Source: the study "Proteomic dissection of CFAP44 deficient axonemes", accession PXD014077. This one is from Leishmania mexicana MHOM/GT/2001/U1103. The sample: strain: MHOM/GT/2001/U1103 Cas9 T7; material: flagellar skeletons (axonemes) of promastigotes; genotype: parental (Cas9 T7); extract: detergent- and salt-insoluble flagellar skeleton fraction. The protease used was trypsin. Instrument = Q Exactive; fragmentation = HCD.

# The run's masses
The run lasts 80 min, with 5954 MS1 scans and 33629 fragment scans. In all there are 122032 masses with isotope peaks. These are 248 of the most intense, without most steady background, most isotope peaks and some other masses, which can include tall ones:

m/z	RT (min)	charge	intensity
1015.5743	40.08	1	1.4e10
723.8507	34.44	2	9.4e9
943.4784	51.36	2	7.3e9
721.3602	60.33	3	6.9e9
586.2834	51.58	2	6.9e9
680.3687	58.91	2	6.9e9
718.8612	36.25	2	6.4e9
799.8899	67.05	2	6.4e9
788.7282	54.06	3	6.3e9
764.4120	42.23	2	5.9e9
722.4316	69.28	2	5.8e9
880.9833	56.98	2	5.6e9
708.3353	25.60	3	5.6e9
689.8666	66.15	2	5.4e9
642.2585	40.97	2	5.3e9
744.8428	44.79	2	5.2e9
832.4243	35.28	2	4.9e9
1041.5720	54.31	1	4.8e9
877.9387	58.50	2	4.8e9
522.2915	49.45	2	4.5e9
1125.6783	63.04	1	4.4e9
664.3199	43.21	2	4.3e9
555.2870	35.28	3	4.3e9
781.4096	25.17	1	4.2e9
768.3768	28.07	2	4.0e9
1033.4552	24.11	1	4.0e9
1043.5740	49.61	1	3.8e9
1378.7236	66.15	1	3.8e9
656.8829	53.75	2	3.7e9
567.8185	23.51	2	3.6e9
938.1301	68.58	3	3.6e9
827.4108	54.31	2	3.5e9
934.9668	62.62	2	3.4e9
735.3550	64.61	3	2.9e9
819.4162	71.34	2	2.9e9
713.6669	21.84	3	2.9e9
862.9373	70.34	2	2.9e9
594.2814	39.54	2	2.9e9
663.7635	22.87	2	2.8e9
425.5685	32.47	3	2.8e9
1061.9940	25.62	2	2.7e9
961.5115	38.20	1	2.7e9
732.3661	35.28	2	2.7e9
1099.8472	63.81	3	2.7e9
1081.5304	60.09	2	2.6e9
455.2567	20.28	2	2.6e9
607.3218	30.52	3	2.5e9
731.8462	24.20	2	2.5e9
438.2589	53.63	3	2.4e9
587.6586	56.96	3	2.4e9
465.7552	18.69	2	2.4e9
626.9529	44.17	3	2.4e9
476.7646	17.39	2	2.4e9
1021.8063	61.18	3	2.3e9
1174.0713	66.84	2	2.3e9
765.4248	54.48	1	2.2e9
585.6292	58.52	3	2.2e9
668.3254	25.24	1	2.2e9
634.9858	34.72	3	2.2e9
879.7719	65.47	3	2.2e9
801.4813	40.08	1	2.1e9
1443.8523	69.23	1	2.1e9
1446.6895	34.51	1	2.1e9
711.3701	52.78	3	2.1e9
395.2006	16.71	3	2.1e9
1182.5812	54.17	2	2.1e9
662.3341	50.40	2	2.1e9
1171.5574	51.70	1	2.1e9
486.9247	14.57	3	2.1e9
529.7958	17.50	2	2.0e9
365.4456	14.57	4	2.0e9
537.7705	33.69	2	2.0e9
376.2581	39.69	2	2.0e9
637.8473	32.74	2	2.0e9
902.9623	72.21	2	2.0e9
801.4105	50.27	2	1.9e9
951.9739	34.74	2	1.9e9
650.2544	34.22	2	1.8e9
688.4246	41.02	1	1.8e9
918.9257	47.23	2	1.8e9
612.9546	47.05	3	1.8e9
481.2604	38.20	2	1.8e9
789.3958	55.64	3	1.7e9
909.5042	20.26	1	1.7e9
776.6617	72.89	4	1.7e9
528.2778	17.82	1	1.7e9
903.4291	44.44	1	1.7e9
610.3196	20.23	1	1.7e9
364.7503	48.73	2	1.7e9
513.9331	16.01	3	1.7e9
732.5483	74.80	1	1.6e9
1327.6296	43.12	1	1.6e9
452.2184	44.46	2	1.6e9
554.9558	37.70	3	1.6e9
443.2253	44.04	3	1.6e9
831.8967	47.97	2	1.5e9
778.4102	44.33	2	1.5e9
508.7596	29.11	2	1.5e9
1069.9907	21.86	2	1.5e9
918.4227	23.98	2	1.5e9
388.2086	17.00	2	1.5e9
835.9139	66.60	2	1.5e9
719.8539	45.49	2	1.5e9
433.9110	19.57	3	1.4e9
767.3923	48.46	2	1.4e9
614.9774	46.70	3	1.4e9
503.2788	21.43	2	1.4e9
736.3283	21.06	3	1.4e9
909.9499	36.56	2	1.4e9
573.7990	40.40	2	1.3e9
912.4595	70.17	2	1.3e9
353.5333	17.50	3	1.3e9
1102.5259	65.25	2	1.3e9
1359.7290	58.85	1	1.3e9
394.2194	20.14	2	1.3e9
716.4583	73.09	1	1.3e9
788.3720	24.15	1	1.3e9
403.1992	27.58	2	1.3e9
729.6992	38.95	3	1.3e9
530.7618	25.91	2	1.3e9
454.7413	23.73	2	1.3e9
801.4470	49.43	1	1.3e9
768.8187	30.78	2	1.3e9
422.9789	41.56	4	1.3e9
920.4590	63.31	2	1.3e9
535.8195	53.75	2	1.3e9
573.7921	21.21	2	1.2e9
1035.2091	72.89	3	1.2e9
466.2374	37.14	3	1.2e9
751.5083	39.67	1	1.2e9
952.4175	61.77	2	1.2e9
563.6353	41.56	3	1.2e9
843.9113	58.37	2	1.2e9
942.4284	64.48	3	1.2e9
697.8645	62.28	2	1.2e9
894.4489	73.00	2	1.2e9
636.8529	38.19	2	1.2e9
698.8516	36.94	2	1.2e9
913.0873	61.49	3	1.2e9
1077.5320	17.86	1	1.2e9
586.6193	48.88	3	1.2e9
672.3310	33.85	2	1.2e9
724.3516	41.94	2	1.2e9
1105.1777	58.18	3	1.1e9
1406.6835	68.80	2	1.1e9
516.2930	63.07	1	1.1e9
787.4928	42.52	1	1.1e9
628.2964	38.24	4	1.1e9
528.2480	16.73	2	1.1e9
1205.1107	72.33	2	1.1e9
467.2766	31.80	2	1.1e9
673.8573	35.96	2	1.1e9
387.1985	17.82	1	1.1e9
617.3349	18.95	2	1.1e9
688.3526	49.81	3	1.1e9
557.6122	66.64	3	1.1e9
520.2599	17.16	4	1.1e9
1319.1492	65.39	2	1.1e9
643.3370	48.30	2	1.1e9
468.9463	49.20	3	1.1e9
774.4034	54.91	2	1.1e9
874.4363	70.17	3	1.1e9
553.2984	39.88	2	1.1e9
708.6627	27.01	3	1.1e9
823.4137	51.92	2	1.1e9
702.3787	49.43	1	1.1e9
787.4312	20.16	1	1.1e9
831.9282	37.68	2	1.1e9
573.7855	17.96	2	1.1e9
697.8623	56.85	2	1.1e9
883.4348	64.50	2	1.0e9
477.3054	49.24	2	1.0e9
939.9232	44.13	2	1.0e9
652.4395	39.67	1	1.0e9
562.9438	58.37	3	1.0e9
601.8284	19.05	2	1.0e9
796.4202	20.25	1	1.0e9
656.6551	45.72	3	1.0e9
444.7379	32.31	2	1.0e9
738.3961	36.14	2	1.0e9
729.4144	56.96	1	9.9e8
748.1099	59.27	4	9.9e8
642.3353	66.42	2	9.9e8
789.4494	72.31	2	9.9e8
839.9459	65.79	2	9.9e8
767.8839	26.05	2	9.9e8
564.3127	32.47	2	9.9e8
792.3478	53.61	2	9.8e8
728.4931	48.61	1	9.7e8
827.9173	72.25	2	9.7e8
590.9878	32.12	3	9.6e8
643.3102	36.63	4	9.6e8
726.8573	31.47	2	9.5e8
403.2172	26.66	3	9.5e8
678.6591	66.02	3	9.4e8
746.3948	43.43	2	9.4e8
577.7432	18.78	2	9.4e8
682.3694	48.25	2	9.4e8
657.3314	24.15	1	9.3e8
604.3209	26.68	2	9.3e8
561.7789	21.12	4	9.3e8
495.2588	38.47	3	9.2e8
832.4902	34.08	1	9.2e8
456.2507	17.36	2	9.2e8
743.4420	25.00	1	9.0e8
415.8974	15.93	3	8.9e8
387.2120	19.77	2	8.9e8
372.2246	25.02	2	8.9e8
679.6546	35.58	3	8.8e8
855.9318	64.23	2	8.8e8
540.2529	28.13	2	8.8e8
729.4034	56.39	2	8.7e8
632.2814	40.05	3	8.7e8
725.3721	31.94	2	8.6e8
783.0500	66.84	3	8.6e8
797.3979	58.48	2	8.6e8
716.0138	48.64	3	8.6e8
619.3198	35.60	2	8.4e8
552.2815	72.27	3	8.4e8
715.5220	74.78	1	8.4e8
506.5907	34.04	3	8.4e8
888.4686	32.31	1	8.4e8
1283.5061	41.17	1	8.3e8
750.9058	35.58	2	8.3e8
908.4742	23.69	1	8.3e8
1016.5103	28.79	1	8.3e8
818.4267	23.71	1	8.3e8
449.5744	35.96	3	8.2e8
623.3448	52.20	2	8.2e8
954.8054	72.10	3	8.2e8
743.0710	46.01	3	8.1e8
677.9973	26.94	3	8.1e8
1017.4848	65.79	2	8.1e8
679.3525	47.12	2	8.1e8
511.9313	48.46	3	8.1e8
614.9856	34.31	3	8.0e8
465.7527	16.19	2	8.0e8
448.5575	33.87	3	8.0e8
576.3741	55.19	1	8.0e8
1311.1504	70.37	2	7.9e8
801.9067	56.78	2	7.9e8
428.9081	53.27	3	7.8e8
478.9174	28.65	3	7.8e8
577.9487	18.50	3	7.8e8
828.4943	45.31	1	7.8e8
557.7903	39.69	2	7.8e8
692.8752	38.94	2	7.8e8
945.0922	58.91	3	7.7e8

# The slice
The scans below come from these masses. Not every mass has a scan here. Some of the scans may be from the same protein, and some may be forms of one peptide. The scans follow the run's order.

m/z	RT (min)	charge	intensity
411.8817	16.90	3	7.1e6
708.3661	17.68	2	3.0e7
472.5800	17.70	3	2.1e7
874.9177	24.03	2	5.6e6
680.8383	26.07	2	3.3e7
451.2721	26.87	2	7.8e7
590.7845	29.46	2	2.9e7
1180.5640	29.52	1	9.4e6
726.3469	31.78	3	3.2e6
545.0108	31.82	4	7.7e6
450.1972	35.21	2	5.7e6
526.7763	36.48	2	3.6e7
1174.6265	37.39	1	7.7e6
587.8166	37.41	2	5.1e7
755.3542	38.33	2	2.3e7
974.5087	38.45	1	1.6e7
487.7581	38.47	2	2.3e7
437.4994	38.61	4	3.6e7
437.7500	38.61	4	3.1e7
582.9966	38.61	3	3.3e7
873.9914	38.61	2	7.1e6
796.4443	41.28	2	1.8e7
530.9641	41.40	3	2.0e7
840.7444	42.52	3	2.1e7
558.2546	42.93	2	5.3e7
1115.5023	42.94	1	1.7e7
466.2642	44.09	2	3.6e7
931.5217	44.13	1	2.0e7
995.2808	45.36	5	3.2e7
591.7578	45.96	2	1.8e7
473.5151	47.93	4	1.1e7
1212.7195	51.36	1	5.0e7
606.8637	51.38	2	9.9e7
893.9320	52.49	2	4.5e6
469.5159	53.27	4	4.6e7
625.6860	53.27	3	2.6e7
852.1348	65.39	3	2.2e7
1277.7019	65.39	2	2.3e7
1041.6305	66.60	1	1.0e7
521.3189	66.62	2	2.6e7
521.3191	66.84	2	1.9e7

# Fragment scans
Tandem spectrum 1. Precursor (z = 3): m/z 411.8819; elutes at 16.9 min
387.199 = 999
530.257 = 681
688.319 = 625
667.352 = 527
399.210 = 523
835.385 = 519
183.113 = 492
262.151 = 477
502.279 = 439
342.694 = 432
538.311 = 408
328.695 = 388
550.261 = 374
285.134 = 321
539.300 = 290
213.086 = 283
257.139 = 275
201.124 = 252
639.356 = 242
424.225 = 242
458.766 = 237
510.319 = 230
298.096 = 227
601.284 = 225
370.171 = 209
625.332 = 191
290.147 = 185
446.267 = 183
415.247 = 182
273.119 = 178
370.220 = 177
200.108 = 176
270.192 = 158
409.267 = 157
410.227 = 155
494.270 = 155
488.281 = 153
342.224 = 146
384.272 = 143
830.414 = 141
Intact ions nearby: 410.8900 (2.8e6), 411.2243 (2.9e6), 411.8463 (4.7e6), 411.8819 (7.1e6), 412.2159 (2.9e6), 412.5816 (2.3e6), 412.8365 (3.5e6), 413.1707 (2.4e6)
Top hit: no peptide assigned

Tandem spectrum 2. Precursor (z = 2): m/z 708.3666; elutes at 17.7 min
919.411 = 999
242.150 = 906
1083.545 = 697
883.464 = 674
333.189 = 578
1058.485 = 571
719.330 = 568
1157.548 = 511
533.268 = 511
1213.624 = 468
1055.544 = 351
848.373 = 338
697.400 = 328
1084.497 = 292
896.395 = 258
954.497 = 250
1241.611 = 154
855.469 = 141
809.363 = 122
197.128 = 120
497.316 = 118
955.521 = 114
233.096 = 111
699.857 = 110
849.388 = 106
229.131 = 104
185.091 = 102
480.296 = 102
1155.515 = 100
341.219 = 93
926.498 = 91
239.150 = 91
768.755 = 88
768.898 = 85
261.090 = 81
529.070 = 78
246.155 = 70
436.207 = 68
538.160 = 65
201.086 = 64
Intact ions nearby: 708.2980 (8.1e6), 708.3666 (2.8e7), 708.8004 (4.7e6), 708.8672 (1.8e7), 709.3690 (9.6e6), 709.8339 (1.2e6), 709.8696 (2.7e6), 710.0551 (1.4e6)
Top hit: AAVVRAEGEAESAR 99%
From: Prohibitin (LMXM_16_1610, E9AQX4)
Ion assignments: y_2 246.155, y_3 333.189, y_5 533.268, y_7 719.330, y_8 848.373, y_9 919.411, b_3 242.150, b_4 341.219, b_5 497.316, b_7 697.400, b_9 883.464, b_10 954.497, b_11 1083.545, b_13 1241.611, y_2-NH3 229.131, y_10-NH3 1058.485, y_11-NH3 1157.548, b_5-NH3 480.296, a_9 855.469, a_10 926.498, a_11 1055.544, a_13 1213.624, parent-NH3^2+ 699.857, internal-AE 201.086

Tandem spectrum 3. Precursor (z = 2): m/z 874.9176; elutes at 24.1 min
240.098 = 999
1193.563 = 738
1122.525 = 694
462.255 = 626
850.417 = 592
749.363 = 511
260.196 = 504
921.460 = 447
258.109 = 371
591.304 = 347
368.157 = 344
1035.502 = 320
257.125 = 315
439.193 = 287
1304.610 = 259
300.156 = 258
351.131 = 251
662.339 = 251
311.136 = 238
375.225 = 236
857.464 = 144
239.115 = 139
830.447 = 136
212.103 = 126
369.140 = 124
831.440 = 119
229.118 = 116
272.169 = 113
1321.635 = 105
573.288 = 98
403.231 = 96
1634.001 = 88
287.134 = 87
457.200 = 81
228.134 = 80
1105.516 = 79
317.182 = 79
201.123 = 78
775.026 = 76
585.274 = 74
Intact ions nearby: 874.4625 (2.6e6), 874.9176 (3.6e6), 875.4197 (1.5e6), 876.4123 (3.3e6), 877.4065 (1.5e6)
Top hit: AVEQQASNATSAESDLK 99%
From: Uncharacterized protein (LMXM_19_0810, E9AS33)
Ion assignments: y_2 260.196, y_3 375.225, y_4 462.255, y_5 591.304, y_6 662.339, y_7 749.363, y_8 850.417, y_9 921.460, y_10 1035.502, y_11 1122.525, y_12 1193.563, y_13 1321.635, b_3 300.156, y_5-H2O 573.288, y_11-NH3 1105.516, y_13-NH3 1304.610, internal-VE-CO 201.123, internal-VE 229.118, internal-EQ-H2O 240.098, internal-QQ 257.125, internal-EQ 258.109, internal-QAS 287.134

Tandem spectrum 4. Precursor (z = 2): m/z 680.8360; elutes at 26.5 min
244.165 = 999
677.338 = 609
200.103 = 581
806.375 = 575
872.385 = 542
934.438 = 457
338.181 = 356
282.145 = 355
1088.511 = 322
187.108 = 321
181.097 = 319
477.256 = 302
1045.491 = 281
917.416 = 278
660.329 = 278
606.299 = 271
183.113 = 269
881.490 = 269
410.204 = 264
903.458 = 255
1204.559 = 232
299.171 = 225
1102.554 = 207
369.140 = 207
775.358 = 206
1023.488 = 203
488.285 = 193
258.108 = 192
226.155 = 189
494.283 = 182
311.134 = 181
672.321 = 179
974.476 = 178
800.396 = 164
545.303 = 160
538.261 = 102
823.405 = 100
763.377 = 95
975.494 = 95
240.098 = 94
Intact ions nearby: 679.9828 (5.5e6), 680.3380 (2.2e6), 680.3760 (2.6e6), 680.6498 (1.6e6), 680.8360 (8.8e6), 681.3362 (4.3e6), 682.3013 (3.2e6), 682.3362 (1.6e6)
Top hit: [Gln->pyro-Glu]-QVAQQEAERYR 99%
From: Prohibitin (LMXM_16_1610, E9AQX4)
Ion assignments: y_2 338.181, y_3 494.283, y_6 823.405, b_3 282.145, b_4 410.204, b_5 538.261, b_9 1023.488, y_3-NH3 477.256, y_4-NH3 606.299, y_5-NH3 677.338, y_6-NH3 806.375, y_7-NH3 934.438, a_2 183.113, parent-NH3^2+ 672.321, internal-VAQ 299.171

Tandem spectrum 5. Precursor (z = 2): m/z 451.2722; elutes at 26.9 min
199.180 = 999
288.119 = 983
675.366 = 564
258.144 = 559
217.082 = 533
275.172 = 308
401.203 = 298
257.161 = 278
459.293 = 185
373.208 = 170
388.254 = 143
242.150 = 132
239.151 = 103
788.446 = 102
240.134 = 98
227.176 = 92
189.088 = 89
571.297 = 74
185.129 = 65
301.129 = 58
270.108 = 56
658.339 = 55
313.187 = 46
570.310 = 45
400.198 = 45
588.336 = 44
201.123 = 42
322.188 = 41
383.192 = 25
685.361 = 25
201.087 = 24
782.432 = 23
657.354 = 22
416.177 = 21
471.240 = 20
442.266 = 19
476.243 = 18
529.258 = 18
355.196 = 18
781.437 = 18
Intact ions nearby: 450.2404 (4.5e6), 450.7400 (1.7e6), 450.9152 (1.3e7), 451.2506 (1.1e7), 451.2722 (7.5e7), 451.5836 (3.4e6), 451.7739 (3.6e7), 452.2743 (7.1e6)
Top hit: LISEAIQK 99%
From: Prohibitin (LMXM_16_1610, E9AQX4)
Ion assignments: y_2 275.172, y_3 388.254, y_4 459.293, y_5 588.336, y_6 675.366, y_7 788.446, b_2 227.176, y_2-H2O 257.161, y_2-NH3 258.144, y_6-H2O 657.354, y_6-NH3 658.339, a_2 199.180, parent-H2O^2+ 442.266, internal-AI 185.129, internal-SE-CO 189.088, internal-EA 201.087, internal-IS 201.123, internal-SE 217.082, internal-IQ 242.150, internal-SEA-H2O 270.108, internal-SEA 288.119, internal-AIQ 313.187, internal-ISEA 401.203

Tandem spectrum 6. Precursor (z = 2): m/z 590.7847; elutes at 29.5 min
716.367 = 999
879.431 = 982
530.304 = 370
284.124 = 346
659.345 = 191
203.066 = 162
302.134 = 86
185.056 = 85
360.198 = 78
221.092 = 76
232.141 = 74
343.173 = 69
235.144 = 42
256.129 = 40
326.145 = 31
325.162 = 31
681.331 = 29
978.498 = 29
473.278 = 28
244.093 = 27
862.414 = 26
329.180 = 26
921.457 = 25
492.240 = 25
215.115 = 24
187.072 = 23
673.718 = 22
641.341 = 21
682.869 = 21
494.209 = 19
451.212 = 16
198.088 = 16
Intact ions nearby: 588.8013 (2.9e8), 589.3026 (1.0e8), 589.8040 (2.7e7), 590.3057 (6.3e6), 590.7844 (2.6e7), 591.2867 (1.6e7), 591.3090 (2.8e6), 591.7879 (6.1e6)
Top hit: DSVYGEGLQGR 99%
From: Prohibitin (LMXM_16_1610, E9AQX4)
Ion assignments: y_2 232.141, y_3 360.198, y_4 473.278, y_5 530.304, y_6 659.345, y_7 716.367, y_8 879.431, y_9 978.498, b_2 203.066, b_3 302.134, y_2-NH3 215.115, y_3-NH3 343.173, y_6-H2O 641.341, b_2-H2O 185.056, b_3-H2O 284.124, internal-GE 187.072, internal-YG 221.092, internal-GEG 244.093

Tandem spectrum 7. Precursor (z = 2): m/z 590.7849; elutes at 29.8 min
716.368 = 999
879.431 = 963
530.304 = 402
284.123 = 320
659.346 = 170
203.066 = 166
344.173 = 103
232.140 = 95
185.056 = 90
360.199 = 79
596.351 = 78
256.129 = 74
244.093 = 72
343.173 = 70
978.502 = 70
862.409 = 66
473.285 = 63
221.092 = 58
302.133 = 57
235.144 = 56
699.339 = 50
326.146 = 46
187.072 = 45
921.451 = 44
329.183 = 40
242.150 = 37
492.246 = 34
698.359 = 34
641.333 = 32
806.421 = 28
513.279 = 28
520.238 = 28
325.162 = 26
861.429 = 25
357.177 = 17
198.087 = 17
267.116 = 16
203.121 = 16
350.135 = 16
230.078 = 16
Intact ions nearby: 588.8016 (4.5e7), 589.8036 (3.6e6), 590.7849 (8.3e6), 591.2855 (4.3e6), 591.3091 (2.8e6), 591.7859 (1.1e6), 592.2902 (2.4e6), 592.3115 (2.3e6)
Same precursor as scan 6 and at about the same time. The peaks in common include that scan's y_2, y_3, y_4, y_5, y_6, y_7, y_8 and y_9.
Top hit: DSVYGEGLQGR 99%
From: Prohibitin (LMXM_16_1610, E9AQX4)
Ion assignments: y_2 232.140, y_3 360.199, y_4 473.285, y_5 530.304, y_6 659.346, y_7 716.368, y_8 879.431, y_9 978.502, b_2 203.066, b_3 302.133, y_3-NH3 343.173, y_5-NH3 513.279, y_6-H2O 641.333, y_7-H2O 698.359, y_7-NH3 699.339, y_8-H2O 861.429, y_8-NH3 862.409, b_2-H2O 185.056, b_3-H2O 284.123, internal-GE 187.072, internal-YG 221.092, internal-LQ 242.150, internal-GEG 244.093, internal-YGE 350.135, internal-GEGL 357.177

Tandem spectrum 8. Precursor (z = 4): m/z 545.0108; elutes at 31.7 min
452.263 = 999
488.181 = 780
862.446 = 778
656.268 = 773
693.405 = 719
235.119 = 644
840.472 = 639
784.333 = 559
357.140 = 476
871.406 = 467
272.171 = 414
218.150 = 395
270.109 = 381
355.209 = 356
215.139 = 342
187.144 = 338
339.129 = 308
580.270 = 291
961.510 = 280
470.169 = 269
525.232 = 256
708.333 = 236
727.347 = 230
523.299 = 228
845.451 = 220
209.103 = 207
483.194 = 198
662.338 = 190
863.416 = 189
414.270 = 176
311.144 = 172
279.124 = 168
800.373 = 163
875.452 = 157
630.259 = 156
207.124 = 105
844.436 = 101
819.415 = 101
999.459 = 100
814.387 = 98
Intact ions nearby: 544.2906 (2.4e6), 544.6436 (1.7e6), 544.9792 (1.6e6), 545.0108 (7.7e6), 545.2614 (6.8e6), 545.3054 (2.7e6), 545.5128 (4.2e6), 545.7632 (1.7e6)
Top hit: MPGDSPAAGAGSSGGHFGLAPHAK 90%
From: RNA helicase (LMXM_36_2130, E9ASZ0)
Ion assignments: y_2 218.150, y_3 355.209, y_4 452.263, y_5 523.299, y_7 693.405, y_8 840.472, b_5 488.181, b_7 656.268, b_9 784.333, b_5-H2O 470.169, internal-PH-CO 207.124, internal-HA 209.103, internal-PH 235.119, internal-PGD 270.109, internal-PGDS 357.140, internal-PGDSPA 525.232

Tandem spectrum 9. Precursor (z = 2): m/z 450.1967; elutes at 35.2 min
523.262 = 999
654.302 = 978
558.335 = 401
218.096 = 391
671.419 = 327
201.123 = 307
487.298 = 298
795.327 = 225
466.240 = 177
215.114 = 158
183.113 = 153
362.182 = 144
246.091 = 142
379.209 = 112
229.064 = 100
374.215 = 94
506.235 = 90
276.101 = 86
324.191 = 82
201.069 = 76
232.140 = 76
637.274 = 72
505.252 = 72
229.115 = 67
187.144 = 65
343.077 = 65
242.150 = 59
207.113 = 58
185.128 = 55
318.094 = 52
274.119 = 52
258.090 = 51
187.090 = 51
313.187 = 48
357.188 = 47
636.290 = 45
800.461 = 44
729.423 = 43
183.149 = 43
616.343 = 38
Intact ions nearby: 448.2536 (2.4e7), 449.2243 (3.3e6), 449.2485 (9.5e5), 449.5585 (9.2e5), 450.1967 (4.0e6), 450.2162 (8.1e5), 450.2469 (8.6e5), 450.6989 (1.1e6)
Top hit: NMMGSFGR 99%
From: RNA helicase (LMXM_36_2130, E9ASZ0)
Ion assignments: y_2 232.140, y_3 379.209, y_4 466.240, y_5 523.262, y_6 654.302, b_2 246.091, y_2-NH3 215.114, y_3-NH3 362.182, y_5-H2O 505.252, y_5-NH3 506.235, y_6-H2O 636.290, y_6-NH3 637.274, b_2-NH3 229.064, a_2 218.096, internal-MGS-H2O 258.090, internal-MGS 276.101
Apparently also in the isolation window: EVLALQAR, charge 2, m/z 450.27; its peaks: y_3 374.215, y_4 487.298, y_5 558.335, y_6 671.419

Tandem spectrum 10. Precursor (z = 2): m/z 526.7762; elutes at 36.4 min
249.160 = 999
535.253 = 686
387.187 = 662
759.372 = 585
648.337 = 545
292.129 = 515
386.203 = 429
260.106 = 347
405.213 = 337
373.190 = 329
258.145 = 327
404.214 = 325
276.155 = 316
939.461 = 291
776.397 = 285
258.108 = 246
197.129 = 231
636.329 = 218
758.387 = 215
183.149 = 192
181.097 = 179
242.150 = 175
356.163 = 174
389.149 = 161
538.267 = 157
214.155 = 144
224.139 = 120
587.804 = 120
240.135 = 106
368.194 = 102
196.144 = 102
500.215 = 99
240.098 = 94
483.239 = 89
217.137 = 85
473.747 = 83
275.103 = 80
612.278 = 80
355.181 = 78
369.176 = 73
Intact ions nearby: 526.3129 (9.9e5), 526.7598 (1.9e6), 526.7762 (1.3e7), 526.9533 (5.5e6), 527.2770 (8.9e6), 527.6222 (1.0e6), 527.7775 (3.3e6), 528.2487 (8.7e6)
Top hit: IYQLMQEK 99%
From: Prohibitin (LMXM_16_1610, E9AQX4)
Ion assignments: y_2 276.155, y_3 404.214, y_4 535.253, y_5 648.337, y_6 776.397, y_7 939.461, b_3 405.213, y_2-H2O 258.145, y_3-H2O 386.203, y_3-NH3 387.187, y_6-H2O 758.387, a_2 249.160, internal-QL-CO 214.155, internal-QE-H2O 240.098, internal-QL 242.150, internal-QE 258.108, internal-MQ 260.106, internal-YQ 292.129, internal-QLM 373.190, internal-MQE 389.149

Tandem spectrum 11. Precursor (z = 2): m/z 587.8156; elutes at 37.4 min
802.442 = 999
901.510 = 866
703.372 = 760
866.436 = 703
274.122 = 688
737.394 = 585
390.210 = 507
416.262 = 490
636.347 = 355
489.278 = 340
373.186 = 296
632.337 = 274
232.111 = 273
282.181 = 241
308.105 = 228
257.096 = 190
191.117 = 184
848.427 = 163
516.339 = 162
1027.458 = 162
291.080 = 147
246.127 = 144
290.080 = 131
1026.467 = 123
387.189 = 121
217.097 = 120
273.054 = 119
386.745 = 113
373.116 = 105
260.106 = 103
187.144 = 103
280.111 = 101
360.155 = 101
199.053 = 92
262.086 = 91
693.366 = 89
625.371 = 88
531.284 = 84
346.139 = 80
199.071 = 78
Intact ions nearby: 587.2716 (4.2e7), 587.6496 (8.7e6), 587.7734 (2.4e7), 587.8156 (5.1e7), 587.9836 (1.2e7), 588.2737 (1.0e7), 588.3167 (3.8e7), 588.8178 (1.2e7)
Top hit: LC[Carbamidomethyl]VVATDVAAR 99%
From: RNA helicase (LMXM_36_2130, E9ASZ0)
Ion assignments: y_4 416.262, y_5 531.284, y_6 632.337, y_7 703.372, y_8 802.442, y_9 901.510, b_2 274.122, b_3 373.186, a_2 246.127, internal-C[Carbamidomethyl]V-CO 232.111, internal-C[Carbamidomethyl]V 260.106, internal-VATD 387.189
Apparently also in the isolation window: FC[Carbamidomethyl]ETFVGGTR, charge 2, m/z 587.27; its peaks: b_2 308.105, y_4 390.210, y_5 489.278, y_6 636.347, y_7 737.394, y_8 866.436, y_9 1026.467

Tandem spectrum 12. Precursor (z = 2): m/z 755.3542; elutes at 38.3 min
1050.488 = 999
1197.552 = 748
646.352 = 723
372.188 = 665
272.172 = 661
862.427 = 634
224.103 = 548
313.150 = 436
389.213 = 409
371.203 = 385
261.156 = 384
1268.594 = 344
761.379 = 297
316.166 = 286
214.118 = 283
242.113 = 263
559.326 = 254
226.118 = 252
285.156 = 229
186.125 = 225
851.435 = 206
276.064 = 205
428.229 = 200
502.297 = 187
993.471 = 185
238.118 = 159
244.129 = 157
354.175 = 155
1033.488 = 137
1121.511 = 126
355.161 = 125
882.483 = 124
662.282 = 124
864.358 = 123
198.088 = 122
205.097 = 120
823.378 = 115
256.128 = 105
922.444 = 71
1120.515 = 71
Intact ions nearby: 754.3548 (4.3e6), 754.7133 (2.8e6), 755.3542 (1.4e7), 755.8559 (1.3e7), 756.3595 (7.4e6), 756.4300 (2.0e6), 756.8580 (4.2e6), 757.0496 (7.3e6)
Top hit: GSPAFGMTDSGIQNK 99%
From: RNA helicase (LMXM_36_2130, E9ASZ0)
Ion assignments: y_2 261.156, y_3 389.213, y_4 502.297, y_5 559.326, y_6 646.352, y_7 761.379, y_8 862.427, y_9 993.471, y_10 1050.488, y_11 1197.552, y_12 1268.594, b_3 242.113, b_4 313.150, b_9 864.358, y_2-NH3 244.129, y_3-H2O 371.203, y_3-NH3 372.188, b_3-H2O 224.103, a_3 214.118, a_4 285.156, internal-FG 205.097, internal-SPA-H2O 238.118, internal-SPA 256.128, internal-PAF 316.166

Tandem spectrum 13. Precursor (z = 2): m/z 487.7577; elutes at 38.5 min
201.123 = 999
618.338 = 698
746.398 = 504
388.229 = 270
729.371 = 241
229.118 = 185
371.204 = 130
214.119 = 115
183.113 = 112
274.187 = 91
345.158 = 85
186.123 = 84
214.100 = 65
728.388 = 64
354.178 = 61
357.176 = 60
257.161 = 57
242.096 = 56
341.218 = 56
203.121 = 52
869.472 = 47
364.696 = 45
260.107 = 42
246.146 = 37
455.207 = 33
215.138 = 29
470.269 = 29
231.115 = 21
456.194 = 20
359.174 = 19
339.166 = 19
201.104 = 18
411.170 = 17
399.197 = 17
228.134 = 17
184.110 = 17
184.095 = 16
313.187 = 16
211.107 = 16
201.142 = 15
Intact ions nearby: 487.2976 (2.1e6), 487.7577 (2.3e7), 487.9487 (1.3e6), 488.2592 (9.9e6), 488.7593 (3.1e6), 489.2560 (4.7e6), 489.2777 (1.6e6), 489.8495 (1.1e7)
Top hit: DLQMVNVR 98%
From: Prohibitin (LMXM_16_1610, E9AQX4)
Ion assignments: y_2 274.187, y_3 388.229, y_5 618.338, y_6 746.398, b_2 229.118, b_3 357.176, y_2-NH3 257.161, y_3-NH3 371.204, y_4-NH3 470.269, y_6-NH3 729.371, b_2-H2O 211.107, b_3-H2O 339.166, a_2 201.123, internal-VN-CO 186.123, internal-MV-CO 203.121, internal-VN 214.119, internal-MV 231.115, internal-QM 260.107, internal-VNV 313.187, internal-MVN 345.158, internal-QMV 359.174

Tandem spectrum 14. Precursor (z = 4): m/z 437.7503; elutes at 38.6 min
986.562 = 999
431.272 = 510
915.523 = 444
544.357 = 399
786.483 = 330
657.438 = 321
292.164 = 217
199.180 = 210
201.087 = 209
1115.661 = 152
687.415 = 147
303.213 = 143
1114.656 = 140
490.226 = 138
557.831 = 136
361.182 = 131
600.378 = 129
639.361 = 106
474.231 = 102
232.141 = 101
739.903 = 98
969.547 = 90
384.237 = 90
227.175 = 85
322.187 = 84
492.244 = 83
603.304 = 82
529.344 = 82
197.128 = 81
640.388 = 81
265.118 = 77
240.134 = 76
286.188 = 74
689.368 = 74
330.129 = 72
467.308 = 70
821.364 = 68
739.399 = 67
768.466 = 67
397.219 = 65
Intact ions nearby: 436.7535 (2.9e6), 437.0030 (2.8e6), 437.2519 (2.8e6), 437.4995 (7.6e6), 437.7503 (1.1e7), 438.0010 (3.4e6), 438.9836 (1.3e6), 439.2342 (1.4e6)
Top hit: AVVAEYKAEELIQKR at M+1 99%
From: Prohibitin (LMXM_16_1610, E9AQX4)
Ion assignments: y_2 303.213, y_3 431.272, y_4 544.357, y_5 657.438, y_6 786.483, y_7 915.523, y_8 986.562, y_9 1114.656, y_9^2+ 557.831, y_10^2+ 639.361, y_12^2+ 739.399, y_2-NH3 286.188, y_6-H2O 768.466, internal-LI-CO 199.180, internal-AE 201.087, internal-LI 227.175, internal-YK 292.164, internal-AEE 330.129, internal-AEYK 492.244, y_12^2+ M+1 739.903, y_9 M+1 1115.661

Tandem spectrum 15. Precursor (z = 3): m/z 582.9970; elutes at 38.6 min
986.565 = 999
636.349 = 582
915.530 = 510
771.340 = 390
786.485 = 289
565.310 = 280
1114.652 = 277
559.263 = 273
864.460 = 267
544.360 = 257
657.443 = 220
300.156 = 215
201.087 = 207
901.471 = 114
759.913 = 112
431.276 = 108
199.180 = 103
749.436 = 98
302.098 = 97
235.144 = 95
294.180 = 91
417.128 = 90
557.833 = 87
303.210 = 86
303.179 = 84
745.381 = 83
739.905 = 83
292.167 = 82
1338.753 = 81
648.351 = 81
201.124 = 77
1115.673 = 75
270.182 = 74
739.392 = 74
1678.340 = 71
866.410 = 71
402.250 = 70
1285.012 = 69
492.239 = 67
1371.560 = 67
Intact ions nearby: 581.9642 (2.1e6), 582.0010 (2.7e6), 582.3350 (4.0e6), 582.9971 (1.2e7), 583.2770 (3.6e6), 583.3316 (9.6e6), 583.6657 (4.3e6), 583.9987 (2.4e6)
Top hit: AVVAEYKAEELIQKR 99%
From: Prohibitin (LMXM_16_1610, E9AQX4)
Ion assignments: y_2 303.210, y_3 431.276, y_4 544.360, y_5 657.443, y_6 786.485, y_7 915.530, y_8 986.565, y_9 1114.652, y_9^2+ 557.833, b_3 270.182, internal-AE 201.087, internal-YK 292.167, internal-VAE 300.156
Apparently also in the isolation window: DGEDIAYLNR, charge 2, m/z 583.28; its peaks: b_3 302.098, y_3 402.250, b_4 417.128, y_4 565.310, y_5 636.349, y_6 749.436, y_7 864.460

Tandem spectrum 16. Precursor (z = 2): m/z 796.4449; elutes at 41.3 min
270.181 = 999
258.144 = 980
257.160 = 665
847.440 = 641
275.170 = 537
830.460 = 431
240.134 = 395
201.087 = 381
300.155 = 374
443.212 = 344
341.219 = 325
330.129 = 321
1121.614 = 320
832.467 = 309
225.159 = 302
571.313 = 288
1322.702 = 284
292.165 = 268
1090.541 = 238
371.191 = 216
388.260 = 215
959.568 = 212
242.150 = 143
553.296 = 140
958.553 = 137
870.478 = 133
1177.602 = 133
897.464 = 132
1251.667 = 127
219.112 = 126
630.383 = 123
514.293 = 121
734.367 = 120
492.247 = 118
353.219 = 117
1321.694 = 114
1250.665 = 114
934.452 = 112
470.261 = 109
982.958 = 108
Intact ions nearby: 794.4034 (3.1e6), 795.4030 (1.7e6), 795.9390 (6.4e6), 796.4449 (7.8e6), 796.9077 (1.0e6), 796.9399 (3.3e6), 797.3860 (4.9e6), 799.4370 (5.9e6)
Top hit: AVVAEYKAEELIQK at M+1 99%
From: Prohibitin (LMXM_16_1610, E9AQX4)
Ion assignments: y_2 275.170, y_3 388.260, y_5 630.383, y_7 830.460, y_8 958.553, y_9 1121.614, y_10 1250.665, y_11 1321.694, b_3 270.181, b_4 341.219, b_5 470.261, b_8 832.467, b_10 1090.541, y_2-H2O 257.160, y_2-NH3 258.144, internal-AE 201.087, internal-IQ 242.150, internal-YK 292.165, internal-VAE 300.155, internal-AEE 330.129, internal-AEEL 443.212, internal-AEYK 492.247, y_10 M+1 1251.667, y_11 M+1 1322.702

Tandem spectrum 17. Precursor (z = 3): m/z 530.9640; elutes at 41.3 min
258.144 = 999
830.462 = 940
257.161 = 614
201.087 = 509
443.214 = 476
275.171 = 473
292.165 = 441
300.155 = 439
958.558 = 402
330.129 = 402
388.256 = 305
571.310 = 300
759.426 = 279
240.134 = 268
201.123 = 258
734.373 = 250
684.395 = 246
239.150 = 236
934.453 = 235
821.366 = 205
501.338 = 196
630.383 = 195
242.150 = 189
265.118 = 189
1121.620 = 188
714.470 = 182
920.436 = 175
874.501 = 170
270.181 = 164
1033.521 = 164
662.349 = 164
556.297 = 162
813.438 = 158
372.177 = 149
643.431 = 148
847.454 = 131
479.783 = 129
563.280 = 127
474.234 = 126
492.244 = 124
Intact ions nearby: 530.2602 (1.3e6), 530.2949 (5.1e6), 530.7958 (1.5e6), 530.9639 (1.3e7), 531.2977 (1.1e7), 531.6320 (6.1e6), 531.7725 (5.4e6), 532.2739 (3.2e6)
Compared with scan 15, this peptide measures about 156.10 Da lighter. The peaks in common include that scan's b_3. Shifted by that mass: scan 15's y_3 to 275.171 (y_2 here), y_4 to 388.256 (y_3 here), y_5 to 501.338 (y_4 here), y_6 to 630.383 (y_5 here), y_7 to 759.426 (y_6 here).
Top hit: AVVAEYKAEELIQK 99%
From: Prohibitin (LMXM_16_1610, E9AQX4)
Ion assignments: y_2 275.171, y_3 388.256, y_4 501.338, y_5 630.383, y_6 759.426, y_7 830.462, y_8 958.558, y_8^2+ 479.783, y_9 1121.620, b_3 270.181, y_2-H2O 257.161, y_2-NH3 258.144, y_7-NH3 813.438, internal-VAE 300.155, internal-AEE 330.129, internal-EEL 372.177, internal-AEEL 443.214, internal-AEYK 492.244

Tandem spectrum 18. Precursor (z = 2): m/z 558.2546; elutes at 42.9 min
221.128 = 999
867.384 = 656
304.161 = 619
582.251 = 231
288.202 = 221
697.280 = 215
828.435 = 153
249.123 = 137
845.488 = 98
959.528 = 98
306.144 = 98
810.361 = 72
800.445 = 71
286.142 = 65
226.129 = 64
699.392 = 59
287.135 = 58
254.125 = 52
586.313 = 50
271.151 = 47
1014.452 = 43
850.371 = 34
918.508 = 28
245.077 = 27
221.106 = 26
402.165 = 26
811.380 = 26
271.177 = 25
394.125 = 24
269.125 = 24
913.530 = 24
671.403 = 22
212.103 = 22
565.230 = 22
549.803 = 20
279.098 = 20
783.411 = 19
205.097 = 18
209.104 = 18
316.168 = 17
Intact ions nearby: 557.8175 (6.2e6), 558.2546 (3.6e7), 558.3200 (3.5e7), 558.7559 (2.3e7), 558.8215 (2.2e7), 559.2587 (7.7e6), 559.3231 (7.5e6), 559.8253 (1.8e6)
Top hit: TFGLDYDER 99%
From: Prohibitin (LMXM_16_1610, E9AQX4)
Ion assignments: y_2 304.161, y_4 582.251, y_5 697.280, y_6 810.361, y_7 867.384, y_8 1014.452, b_2 249.123, b_3 306.144, y_2-NH3 287.135, y_3-NH3 402.165, y_4-NH3 565.230, a_2 221.128, internal-FG 205.097, internal-DE 245.077, internal-DY 279.098, internal-GLD 286.142, internal-DYD 394.125
Apparently also in the isolation window: RNPAFLELR, charge 2, m/z 558.32; its peaks: b_2 271.151, y_2 288.202, b_5 586.313, b_6 699.392, b_7 828.435, y_7 845.488, y_8 959.528

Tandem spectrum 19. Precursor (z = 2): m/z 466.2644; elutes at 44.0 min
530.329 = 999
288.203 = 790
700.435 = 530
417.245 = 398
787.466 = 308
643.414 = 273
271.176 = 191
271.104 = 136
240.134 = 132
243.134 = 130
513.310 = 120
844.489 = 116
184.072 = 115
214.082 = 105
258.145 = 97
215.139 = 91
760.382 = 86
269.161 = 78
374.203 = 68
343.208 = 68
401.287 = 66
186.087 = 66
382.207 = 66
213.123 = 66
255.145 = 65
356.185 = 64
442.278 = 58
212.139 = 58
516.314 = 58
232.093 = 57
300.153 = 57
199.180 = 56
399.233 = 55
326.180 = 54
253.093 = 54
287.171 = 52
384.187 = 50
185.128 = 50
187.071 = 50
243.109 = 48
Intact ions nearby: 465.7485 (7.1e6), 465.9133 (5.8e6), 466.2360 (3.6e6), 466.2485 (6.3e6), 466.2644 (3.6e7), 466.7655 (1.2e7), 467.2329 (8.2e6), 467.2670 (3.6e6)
Top hit: SGSGLLELR 99%
From: Prohibitin (LMXM_16_1610, E9AQX4)
Ion assignments: y_2 288.203, y_3 417.245, y_4 530.329, y_5 643.414, y_6 700.435, y_7 787.466, y_8 844.489, b_3 232.093, y_2-NH3 271.176, y_3-H2O 399.233, b_3-H2O 214.082, b_4-H2O 271.104, b_5-H2O 384.187, internal-LE-CO 215.139, internal-SGL-H2O 240.134, internal-LE 243.134, internal-SGL 258.145

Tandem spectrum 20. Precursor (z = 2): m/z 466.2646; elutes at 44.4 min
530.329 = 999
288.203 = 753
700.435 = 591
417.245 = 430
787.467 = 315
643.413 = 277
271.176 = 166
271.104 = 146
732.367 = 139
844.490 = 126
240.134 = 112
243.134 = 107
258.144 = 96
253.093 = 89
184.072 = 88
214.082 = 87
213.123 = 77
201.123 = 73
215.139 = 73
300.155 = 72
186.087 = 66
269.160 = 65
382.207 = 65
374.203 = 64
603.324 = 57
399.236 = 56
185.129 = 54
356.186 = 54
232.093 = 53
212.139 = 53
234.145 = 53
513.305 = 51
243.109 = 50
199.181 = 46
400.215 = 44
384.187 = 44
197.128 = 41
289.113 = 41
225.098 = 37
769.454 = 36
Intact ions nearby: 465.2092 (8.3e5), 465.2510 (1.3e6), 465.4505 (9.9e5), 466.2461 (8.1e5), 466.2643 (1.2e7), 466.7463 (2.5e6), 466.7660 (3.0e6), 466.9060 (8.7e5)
The same precursor as scan 19 and at about the same time. Shared peaks include scan 19's b_3, y_2, y_3, y_4, y_5, y_6, y_7 and y_8.
Top hit: SGSGLLELR 99%
From: Prohibitin (LMXM_16_1610, E9AQX4)
Ion assignments: y_2 288.203, y_3 417.245, y_4 530.329, y_5 643.413, y_6 700.435, y_7 787.467, y_8 844.490, b_3 232.093, b_4 289.113, y_2-NH3 271.176, y_3-H2O 399.236, y_3-NH3 400.215, y_4-NH3 513.305, y_7-H2O 769.454, b_3-H2O 214.082, b_4-H2O 271.104, b_5-H2O 384.187, internal-LE-CO 215.139, internal-SGL-H2O 240.134, internal-LE 243.134, internal-SGL 258.144

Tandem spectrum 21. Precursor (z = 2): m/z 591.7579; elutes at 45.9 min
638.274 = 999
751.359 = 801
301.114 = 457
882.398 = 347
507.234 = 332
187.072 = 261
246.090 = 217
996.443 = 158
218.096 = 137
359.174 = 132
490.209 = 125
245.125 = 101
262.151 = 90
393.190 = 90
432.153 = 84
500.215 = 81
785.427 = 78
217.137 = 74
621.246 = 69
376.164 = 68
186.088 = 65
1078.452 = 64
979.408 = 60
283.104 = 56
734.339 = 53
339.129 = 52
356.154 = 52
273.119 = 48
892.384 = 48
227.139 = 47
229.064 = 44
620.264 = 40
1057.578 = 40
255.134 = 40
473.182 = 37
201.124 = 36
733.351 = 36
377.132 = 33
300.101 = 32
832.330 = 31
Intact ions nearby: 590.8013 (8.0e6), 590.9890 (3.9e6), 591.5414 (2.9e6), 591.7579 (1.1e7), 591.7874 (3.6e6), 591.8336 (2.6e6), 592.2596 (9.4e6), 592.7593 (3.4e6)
Top hit: DANMLMNMSR 99%
From: Prohibitin (LMXM_16_1610, E9AQX4)
Ion assignments: y_2 262.151, y_3 393.190, y_4 507.234, y_5 638.274, y_6 751.359, y_7 882.398, y_8 996.443, b_2 187.072, b_3 301.114, b_4 432.153, y_2-NH3 245.125, y_3-NH3 376.164, y_4-NH3 490.209, y_5-H2O 620.264, y_5-NH3 621.246, y_6-H2O 733.351, y_6-NH3 734.339, y_8-NH3 979.408, b_3-H2O 283.104, a_3 273.119, internal-AN 186.088, internal-NM-CO 218.096, internal-NM 246.090, internal-NML 359.174, internal-MNM 377.132

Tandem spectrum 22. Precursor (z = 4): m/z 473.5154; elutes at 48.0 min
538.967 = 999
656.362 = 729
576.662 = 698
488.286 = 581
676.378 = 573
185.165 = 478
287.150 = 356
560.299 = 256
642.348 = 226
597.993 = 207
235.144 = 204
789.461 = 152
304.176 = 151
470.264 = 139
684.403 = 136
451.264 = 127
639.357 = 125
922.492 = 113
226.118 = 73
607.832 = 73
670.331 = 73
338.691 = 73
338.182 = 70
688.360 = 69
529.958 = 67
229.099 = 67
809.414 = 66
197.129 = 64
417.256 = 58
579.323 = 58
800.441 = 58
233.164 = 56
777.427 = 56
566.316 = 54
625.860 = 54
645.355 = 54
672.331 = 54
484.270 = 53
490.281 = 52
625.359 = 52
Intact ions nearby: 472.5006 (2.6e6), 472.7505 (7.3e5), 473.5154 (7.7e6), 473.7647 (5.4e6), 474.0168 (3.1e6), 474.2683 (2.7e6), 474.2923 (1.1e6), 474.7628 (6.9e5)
Top hit: VLFRPM[Oxidation]ADRLPQIYR 99%
From: Prohibitin (LMXM_16_1610, E9AQX4)
Ion assignments: y_2 338.182, y_3 451.264, y_4 579.323, y_5 676.378, y_5^2+ 338.691, y_6 789.461, y_9^2+ 566.316, y_11^2+ 688.360, y_13^3+ 560.299, y_14^3+ 597.993, b_13^2+ 777.427, y_11-CH4SO^2+ 656.362, a_2 185.165

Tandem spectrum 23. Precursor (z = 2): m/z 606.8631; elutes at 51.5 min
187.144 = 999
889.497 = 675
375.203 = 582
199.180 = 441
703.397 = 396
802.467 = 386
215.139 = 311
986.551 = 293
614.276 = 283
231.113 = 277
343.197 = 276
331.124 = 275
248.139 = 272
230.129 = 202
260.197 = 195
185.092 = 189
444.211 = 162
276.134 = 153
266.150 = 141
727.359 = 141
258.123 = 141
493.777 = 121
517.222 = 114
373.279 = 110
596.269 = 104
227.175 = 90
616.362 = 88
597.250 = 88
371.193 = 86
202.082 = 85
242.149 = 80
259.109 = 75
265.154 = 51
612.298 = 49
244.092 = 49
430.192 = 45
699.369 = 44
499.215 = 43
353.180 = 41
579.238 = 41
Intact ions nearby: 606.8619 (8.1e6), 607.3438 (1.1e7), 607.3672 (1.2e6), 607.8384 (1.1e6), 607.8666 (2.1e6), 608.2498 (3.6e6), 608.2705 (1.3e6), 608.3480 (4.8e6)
Top hit: ILPSVSNEILK 99%
From: Prohibitin (LMXM_16_1610, E9AQX4)
Ion assignments: y_2 260.197, y_3 373.279, y_5 616.362, y_6 703.397, y_7 802.467, y_8 889.497, y_9 986.551, y_9^2+ 493.777, b_2 227.175, y_6-H2O^2+ 343.197, a_2 199.180, internal-SNE 331.124, internal-PSVS 371.193, internal-VSNE 430.192, internal-SNEI 444.211, internal-PSVSNE 614.276

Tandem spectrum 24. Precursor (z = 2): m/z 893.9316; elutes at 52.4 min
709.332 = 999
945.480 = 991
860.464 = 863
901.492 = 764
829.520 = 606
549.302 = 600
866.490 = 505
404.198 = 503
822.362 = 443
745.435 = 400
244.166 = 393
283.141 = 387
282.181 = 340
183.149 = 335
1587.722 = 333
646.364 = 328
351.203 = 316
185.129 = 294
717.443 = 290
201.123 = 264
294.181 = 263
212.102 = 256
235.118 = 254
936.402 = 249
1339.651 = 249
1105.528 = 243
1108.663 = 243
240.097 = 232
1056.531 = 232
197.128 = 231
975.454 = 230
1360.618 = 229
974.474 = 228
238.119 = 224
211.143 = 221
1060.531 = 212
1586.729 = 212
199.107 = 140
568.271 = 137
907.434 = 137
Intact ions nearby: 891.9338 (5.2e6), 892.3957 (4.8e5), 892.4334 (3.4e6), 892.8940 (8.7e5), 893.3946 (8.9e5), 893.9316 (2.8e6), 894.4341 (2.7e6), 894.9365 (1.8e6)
Top hit: no reliable match

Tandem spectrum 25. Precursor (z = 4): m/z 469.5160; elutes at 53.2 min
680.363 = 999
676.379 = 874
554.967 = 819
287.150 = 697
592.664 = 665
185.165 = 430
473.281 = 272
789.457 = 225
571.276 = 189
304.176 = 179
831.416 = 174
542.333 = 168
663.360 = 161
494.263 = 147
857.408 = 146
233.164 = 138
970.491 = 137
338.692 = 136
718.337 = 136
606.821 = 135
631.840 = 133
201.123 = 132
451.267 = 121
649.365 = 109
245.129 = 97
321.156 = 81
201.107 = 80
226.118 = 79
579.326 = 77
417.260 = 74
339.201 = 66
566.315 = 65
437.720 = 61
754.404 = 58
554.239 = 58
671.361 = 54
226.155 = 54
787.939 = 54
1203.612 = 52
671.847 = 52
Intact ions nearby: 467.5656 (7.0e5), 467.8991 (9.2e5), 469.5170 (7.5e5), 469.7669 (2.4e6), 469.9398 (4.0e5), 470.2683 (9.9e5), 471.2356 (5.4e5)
Relative to scan 22, this peptide measures about 16.00 Da lighter. Shared peaks include scan 22's y_3, y_4, y_5, y_5^2+, y_6 and y_9^2+. Moved by the same mass, divided by the ion's charge: scan 22's y_11^2+ to 680.363, y_13^3+ to 554.967, y_14^3+ to 592.664.
Top hit: VLFRPMADRLPQIYR 99%
From: Prohibitin (LMXM_16_1610, E9AQX4)
Ion assignments: y_3 451.267, y_4 579.326, y_5 676.379, y_5^2+ 338.692, y_6 789.457, y_7^2+ 473.281, y_9^2+ 566.315, y_10^2+ 631.840, y_11^2+ 680.363, y_13^3+ 554.967, y_14^3+ 592.664, y_2-NH3 321.156, y_11-H2O^2+ 671.361, y_11-NH3^2+ 671.847, a_2 185.165, internal-PQ 226.118, internal-FR 304.176, internal-LPQ 339.201, internal-LFR 417.260

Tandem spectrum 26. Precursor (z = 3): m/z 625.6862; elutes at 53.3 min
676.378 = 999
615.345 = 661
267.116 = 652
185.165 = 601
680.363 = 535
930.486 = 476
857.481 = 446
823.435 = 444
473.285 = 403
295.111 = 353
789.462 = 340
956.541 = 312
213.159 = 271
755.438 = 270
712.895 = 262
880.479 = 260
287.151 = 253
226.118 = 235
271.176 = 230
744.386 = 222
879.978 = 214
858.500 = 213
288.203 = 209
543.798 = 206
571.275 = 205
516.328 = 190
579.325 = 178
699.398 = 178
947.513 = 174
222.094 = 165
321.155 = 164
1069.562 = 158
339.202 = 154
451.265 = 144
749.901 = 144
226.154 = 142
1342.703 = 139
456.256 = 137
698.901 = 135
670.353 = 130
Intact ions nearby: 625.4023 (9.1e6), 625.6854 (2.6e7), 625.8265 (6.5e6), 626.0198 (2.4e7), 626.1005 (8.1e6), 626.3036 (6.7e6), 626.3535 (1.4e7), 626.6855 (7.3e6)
The same neutral mass as scan 25, in a different charge state and at about the same time. Recurring here: that scan's y_3, y_4, y_5, y_6, y_7^2+ and y_11^2+.
Top hit: VLFRPMADRLPQIYR 99%
From: Prohibitin (LMXM_16_1610, E9AQX4)
Ion assignments: y_3 451.265, y_4 579.325, y_5 676.378, y_6 789.462, y_7^2+ 473.285, y_11^2+ 680.363, b_2 213.159, b_4 516.328, b_8 930.486, b_9^2+ 543.798, b_12^2+ 712.895, y_2-NH3 321.155, y_11-NH3 1342.703, y_12-NH3^2+ 749.901, y_13-NH3^2+ 823.435, y_14-NH3^2+ 879.978, b_9-NH3 1069.562, a_2 185.165, internal-PQ 226.118, internal-LPQ 339.202, internal-ADRL 456.256, y_14-NH3^2+ M+1 880.479

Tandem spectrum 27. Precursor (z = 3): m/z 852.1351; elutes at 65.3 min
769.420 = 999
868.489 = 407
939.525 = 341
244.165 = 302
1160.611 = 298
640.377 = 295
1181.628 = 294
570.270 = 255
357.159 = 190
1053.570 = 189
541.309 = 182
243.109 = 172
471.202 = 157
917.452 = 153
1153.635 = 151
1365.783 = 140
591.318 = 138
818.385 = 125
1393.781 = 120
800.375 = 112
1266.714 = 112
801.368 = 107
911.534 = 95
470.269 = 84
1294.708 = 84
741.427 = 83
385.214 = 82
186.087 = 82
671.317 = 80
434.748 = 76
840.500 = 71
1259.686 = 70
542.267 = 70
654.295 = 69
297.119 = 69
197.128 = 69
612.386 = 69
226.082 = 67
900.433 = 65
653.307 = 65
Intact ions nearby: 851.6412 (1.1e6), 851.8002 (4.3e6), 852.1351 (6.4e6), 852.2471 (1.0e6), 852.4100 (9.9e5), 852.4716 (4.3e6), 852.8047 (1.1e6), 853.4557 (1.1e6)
Top hit: RIEAAVEVANQIVPMQNVTFVPK at M+1 99%
From: Prohibitin (LMXM_16_1610, E9AQX4)
Ion assignments: y_2 244.165, y_10 1160.611, y_11 1259.686, b_4 470.269, b_5 541.309, b_6 640.377, b_7 769.420, b_7^2+ 385.214, b_8 868.489, b_8^2+ 434.748, b_9 939.525, b_10 1053.570, b_11 1181.628, b_11^2+ 591.318, b_12 1294.708, b_13 1393.781, a_6 612.386, a_7 741.427, a_9 911.534, a_11 1153.635, a_12 1266.714, a_13 1365.783, internal-AN 186.087, internal-VP 197.128, internal-NQ 243.109, internal-PMQ 357.159, internal-PMQN 471.202, internal-PMQNV 570.270, internal-PMQNVT 671.317

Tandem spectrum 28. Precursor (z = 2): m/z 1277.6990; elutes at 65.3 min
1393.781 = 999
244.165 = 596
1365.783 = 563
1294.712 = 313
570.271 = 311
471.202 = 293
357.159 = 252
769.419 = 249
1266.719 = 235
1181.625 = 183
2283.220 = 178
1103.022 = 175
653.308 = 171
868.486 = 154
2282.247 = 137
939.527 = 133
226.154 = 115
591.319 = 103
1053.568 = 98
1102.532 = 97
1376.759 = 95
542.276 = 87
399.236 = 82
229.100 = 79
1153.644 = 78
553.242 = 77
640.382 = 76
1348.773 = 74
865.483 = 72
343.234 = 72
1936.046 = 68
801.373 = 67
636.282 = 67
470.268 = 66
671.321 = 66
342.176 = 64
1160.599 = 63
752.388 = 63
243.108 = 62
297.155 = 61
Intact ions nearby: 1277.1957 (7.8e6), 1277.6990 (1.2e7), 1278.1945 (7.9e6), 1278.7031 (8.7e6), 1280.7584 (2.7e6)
Top hit: RIEAAVEVANQIVPMQNVTFVPK at M+1 99%
From: Prohibitin (LMXM_16_1610, E9AQX4)
Ion assignments: y_2 244.165, y_3 343.234, b_3 399.236, b_4 470.268, b_6 640.382, b_7 769.419, b_8 868.486, b_9 939.527, b_10 1053.568, b_11 1181.625, b_11^2+ 591.319, b_12 1294.712, b_13 1393.781, y_2-H2O 226.154, b_7-NH3 752.388, b_13-NH3 1376.759, a_12 1266.719, a_13 1365.783, internal-PM 229.100, internal-NQ 243.108, internal-QNV 342.176, internal-PMQ 357.159, internal-PMQN 471.202, internal-PMQNV 570.271, internal-PMQNVT 671.321

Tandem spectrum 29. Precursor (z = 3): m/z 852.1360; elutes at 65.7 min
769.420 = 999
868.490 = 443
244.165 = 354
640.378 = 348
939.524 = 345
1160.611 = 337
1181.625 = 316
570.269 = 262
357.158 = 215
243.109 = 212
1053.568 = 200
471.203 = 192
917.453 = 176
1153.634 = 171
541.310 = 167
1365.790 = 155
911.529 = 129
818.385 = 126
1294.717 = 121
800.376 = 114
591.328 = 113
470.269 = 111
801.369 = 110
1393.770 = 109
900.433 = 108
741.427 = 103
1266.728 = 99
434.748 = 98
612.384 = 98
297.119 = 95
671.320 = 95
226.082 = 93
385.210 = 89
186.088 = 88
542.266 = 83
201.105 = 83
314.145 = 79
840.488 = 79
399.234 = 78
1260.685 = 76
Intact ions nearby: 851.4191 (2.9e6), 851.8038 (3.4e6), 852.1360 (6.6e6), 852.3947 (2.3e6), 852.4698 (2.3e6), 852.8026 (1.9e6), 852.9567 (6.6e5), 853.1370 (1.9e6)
Top hit: RIEAAVEVANQIVPMQNVTFVPK at M+1 99%
From: Prohibitin (LMXM_16_1610, E9AQX4)
Ion assignments: y_2 244.165, y_10 1160.611, b_3 399.234, b_4 470.269, b_5 541.310, b_6 640.378, b_7 769.420, b_7^2+ 385.210, b_8 868.490, b_8^2+ 434.748, b_9 939.524, b_10 1053.568, b_11 1181.625, b_12 1294.717, b_13 1393.770, a_6 612.384, a_7 741.427, a_8 840.488, a_9 911.529, a_11 1153.634, a_13 1365.790, internal-AN 186.088, internal-NQ 243.109, internal-ANQ 314.145, internal-PMQ 357.158, internal-PMQN 471.203, internal-PMQNV 570.269, internal-PMQNVT 671.320

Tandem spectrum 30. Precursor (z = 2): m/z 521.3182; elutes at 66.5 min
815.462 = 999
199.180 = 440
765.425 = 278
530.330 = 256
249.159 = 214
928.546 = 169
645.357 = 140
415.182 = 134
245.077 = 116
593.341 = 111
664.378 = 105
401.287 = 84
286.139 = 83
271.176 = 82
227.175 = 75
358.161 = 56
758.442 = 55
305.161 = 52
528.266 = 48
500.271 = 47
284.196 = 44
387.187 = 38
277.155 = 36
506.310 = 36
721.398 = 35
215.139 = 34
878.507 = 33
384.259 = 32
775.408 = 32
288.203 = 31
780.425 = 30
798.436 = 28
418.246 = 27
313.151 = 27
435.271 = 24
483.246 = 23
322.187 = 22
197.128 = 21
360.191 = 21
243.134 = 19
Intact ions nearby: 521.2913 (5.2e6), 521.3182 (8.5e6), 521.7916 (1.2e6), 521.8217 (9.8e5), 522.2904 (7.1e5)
Top hit: IIGLDEILR 99%
From: Prohibitin (LMXM_16_1610, E9AQX4)
Ion assignments: y_2 288.203, y_3 401.287, y_4 530.330, y_5 645.357, y_6 758.442, y_7 815.462, y_8 928.546, b_2 227.175, b_3 284.196, y_2-NH3 271.176, y_3-NH3 384.259, y_7-NH3 798.436, a_2 199.180, internal-EI-CO 215.139, internal-EI 243.134, internal-DE 245.077, internal-GLD 286.139, internal-LDE 358.161, internal-GLDE 415.182

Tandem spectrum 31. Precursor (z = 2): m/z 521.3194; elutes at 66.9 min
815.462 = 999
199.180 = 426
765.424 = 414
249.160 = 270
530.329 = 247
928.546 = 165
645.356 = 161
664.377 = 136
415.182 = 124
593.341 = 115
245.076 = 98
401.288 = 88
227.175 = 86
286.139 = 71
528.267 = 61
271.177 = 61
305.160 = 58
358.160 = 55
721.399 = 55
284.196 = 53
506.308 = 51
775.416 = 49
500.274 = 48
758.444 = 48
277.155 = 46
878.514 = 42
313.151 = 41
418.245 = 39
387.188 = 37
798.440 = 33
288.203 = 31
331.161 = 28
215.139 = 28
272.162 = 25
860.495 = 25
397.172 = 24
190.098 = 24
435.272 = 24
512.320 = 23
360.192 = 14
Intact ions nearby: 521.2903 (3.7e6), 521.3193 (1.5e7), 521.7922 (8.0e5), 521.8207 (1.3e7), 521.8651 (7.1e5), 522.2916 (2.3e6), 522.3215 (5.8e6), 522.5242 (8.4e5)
The same precursor as scan 30 and at about the same time. The peaks in common include that scan's b_3, y_2, y_3, y_4, y_5, y_6, y_7 and y_8.
Top hit: IIGLDEILR 99%
From: Prohibitin (LMXM_16_1610, E9AQX4)
Ion assignments: y_2 288.203, y_3 401.288, y_4 530.329, y_5 645.356, y_6 758.444, y_7 815.462, y_8 928.546, b_2 227.175, b_3 284.196, y_2-NH3 271.177, y_4-H2O 512.320, y_7-NH3 798.440, a_2 199.180, internal-DE 245.076, internal-GLD 286.139, internal-LDE 358.160, internal-GLDE 415.182

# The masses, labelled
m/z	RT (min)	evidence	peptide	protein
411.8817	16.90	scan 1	no label	-
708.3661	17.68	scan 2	AAVVRAEGEAESAR	Prohibitin (E9AQX4)
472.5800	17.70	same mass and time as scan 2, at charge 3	AAVVRAEGEAESAR	Prohibitin (E9AQX4)
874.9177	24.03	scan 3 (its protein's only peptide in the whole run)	AVEQQASNATSAESDLK	Uncharacterized protein (E9AS33) (rests on one peptide)
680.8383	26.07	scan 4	[Gln->pyro-Glu]-QVAQQEAERYR	Prohibitin (E9AQX4)
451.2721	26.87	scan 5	LISEAIQK	Prohibitin (E9AQX4)
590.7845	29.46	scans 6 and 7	DSVYGEGLQGR	Prohibitin (E9AQX4)
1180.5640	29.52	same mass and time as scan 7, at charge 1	DSVYGEGLQGR	Prohibitin (E9AQX4)
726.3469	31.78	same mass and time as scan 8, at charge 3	MPGDSPAAGAGSSGGHFGLAPHAK	RNA helicase (E9ASZ0)
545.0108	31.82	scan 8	MPGDSPAAGAGSSGGHFGLAPHAK	RNA helicase (E9ASZ0)
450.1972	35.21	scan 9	NMMGSFGR	RNA helicase (E9ASZ0)
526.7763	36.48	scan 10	IYQLMQEK	Prohibitin (E9AQX4)
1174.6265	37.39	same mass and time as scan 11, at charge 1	LC[Carbamidomethyl]VVATDVAAR	RNA helicase (E9ASZ0)
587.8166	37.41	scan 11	LC[Carbamidomethyl]VVATDVAAR	RNA helicase (E9ASZ0)
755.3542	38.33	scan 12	GSPAFGMTDSGIQNK	RNA helicase (E9ASZ0)
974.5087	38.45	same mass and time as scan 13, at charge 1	DLQMVNVR	Prohibitin (E9AQX4)
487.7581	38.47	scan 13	DLQMVNVR	Prohibitin (E9AQX4)
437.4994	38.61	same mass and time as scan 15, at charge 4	AVVAEYKAEELIQKR	Prohibitin (E9AQX4)
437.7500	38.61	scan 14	AVVAEYKAEELIQKR at M+1	Prohibitin (E9AQX4)
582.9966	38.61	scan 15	AVVAEYKAEELIQKR	Prohibitin (E9AQX4)
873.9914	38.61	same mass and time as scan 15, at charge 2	AVVAEYKAEELIQKR	Prohibitin (E9AQX4)
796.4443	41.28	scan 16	AVVAEYKAEELIQK at M+1	Prohibitin (E9AQX4)
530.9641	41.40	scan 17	AVVAEYKAEELIQK	Prohibitin (E9AQX4)
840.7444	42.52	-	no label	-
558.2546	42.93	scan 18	TFGLDYDER	Prohibitin (E9AQX4)
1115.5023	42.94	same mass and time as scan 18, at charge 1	TFGLDYDER	Prohibitin (E9AQX4)
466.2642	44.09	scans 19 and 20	SGSGLLELR	Prohibitin (E9AQX4)
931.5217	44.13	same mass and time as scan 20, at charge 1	SGSGLLELR	Prohibitin (E9AQX4)
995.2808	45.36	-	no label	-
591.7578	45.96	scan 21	DANMLMNMSR	Prohibitin (E9AQX4)
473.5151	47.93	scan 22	VLFRPM[Oxidation]ADRLPQIYR	Prohibitin (E9AQX4)
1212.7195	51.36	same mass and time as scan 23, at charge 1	ILPSVSNEILK	Prohibitin (E9AQX4)
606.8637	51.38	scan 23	ILPSVSNEILK	Prohibitin (E9AQX4)
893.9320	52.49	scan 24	no label	-
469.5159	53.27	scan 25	VLFRPMADRLPQIYR	Prohibitin (E9AQX4)
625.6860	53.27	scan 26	VLFRPMADRLPQIYR	Prohibitin (E9AQX4)
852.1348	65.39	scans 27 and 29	RIEAAVEVANQIVPMQNVTFVPK at M+1	Prohibitin (E9AQX4)
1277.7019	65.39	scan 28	RIEAAVEVANQIVPMQNVTFVPK at M+1	Prohibitin (E9AQX4)
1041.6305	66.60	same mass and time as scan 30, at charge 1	IIGLDEILR	Prohibitin (E9AQX4)
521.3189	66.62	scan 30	IIGLDEILR	Prohibitin (E9AQX4)
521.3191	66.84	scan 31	IIGLDEILR	Prohibitin (E9AQX4)

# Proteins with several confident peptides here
- Scans 2, 4, 5, 6, 7, 10, 13, 14, 15, 16, 17, 18, 19, 20, 21, 22, 23, 25, 26, 27, 28, 29, 30 and 31: 15 peptides of Prohibitin (LMXM_16_1610, E9AQX4). These scans cover residues 43-62, 80-87, 90-139, 146-153, 183-193 and 205-268 of its 268 residues.
- Scans 8, 9, 11 and 12: 4 peptides of RNA helicase (LMXM_36_2130, E9ASZ0). These scans cover residues 400-410, 500-507 and 514-552 of its 571 residues.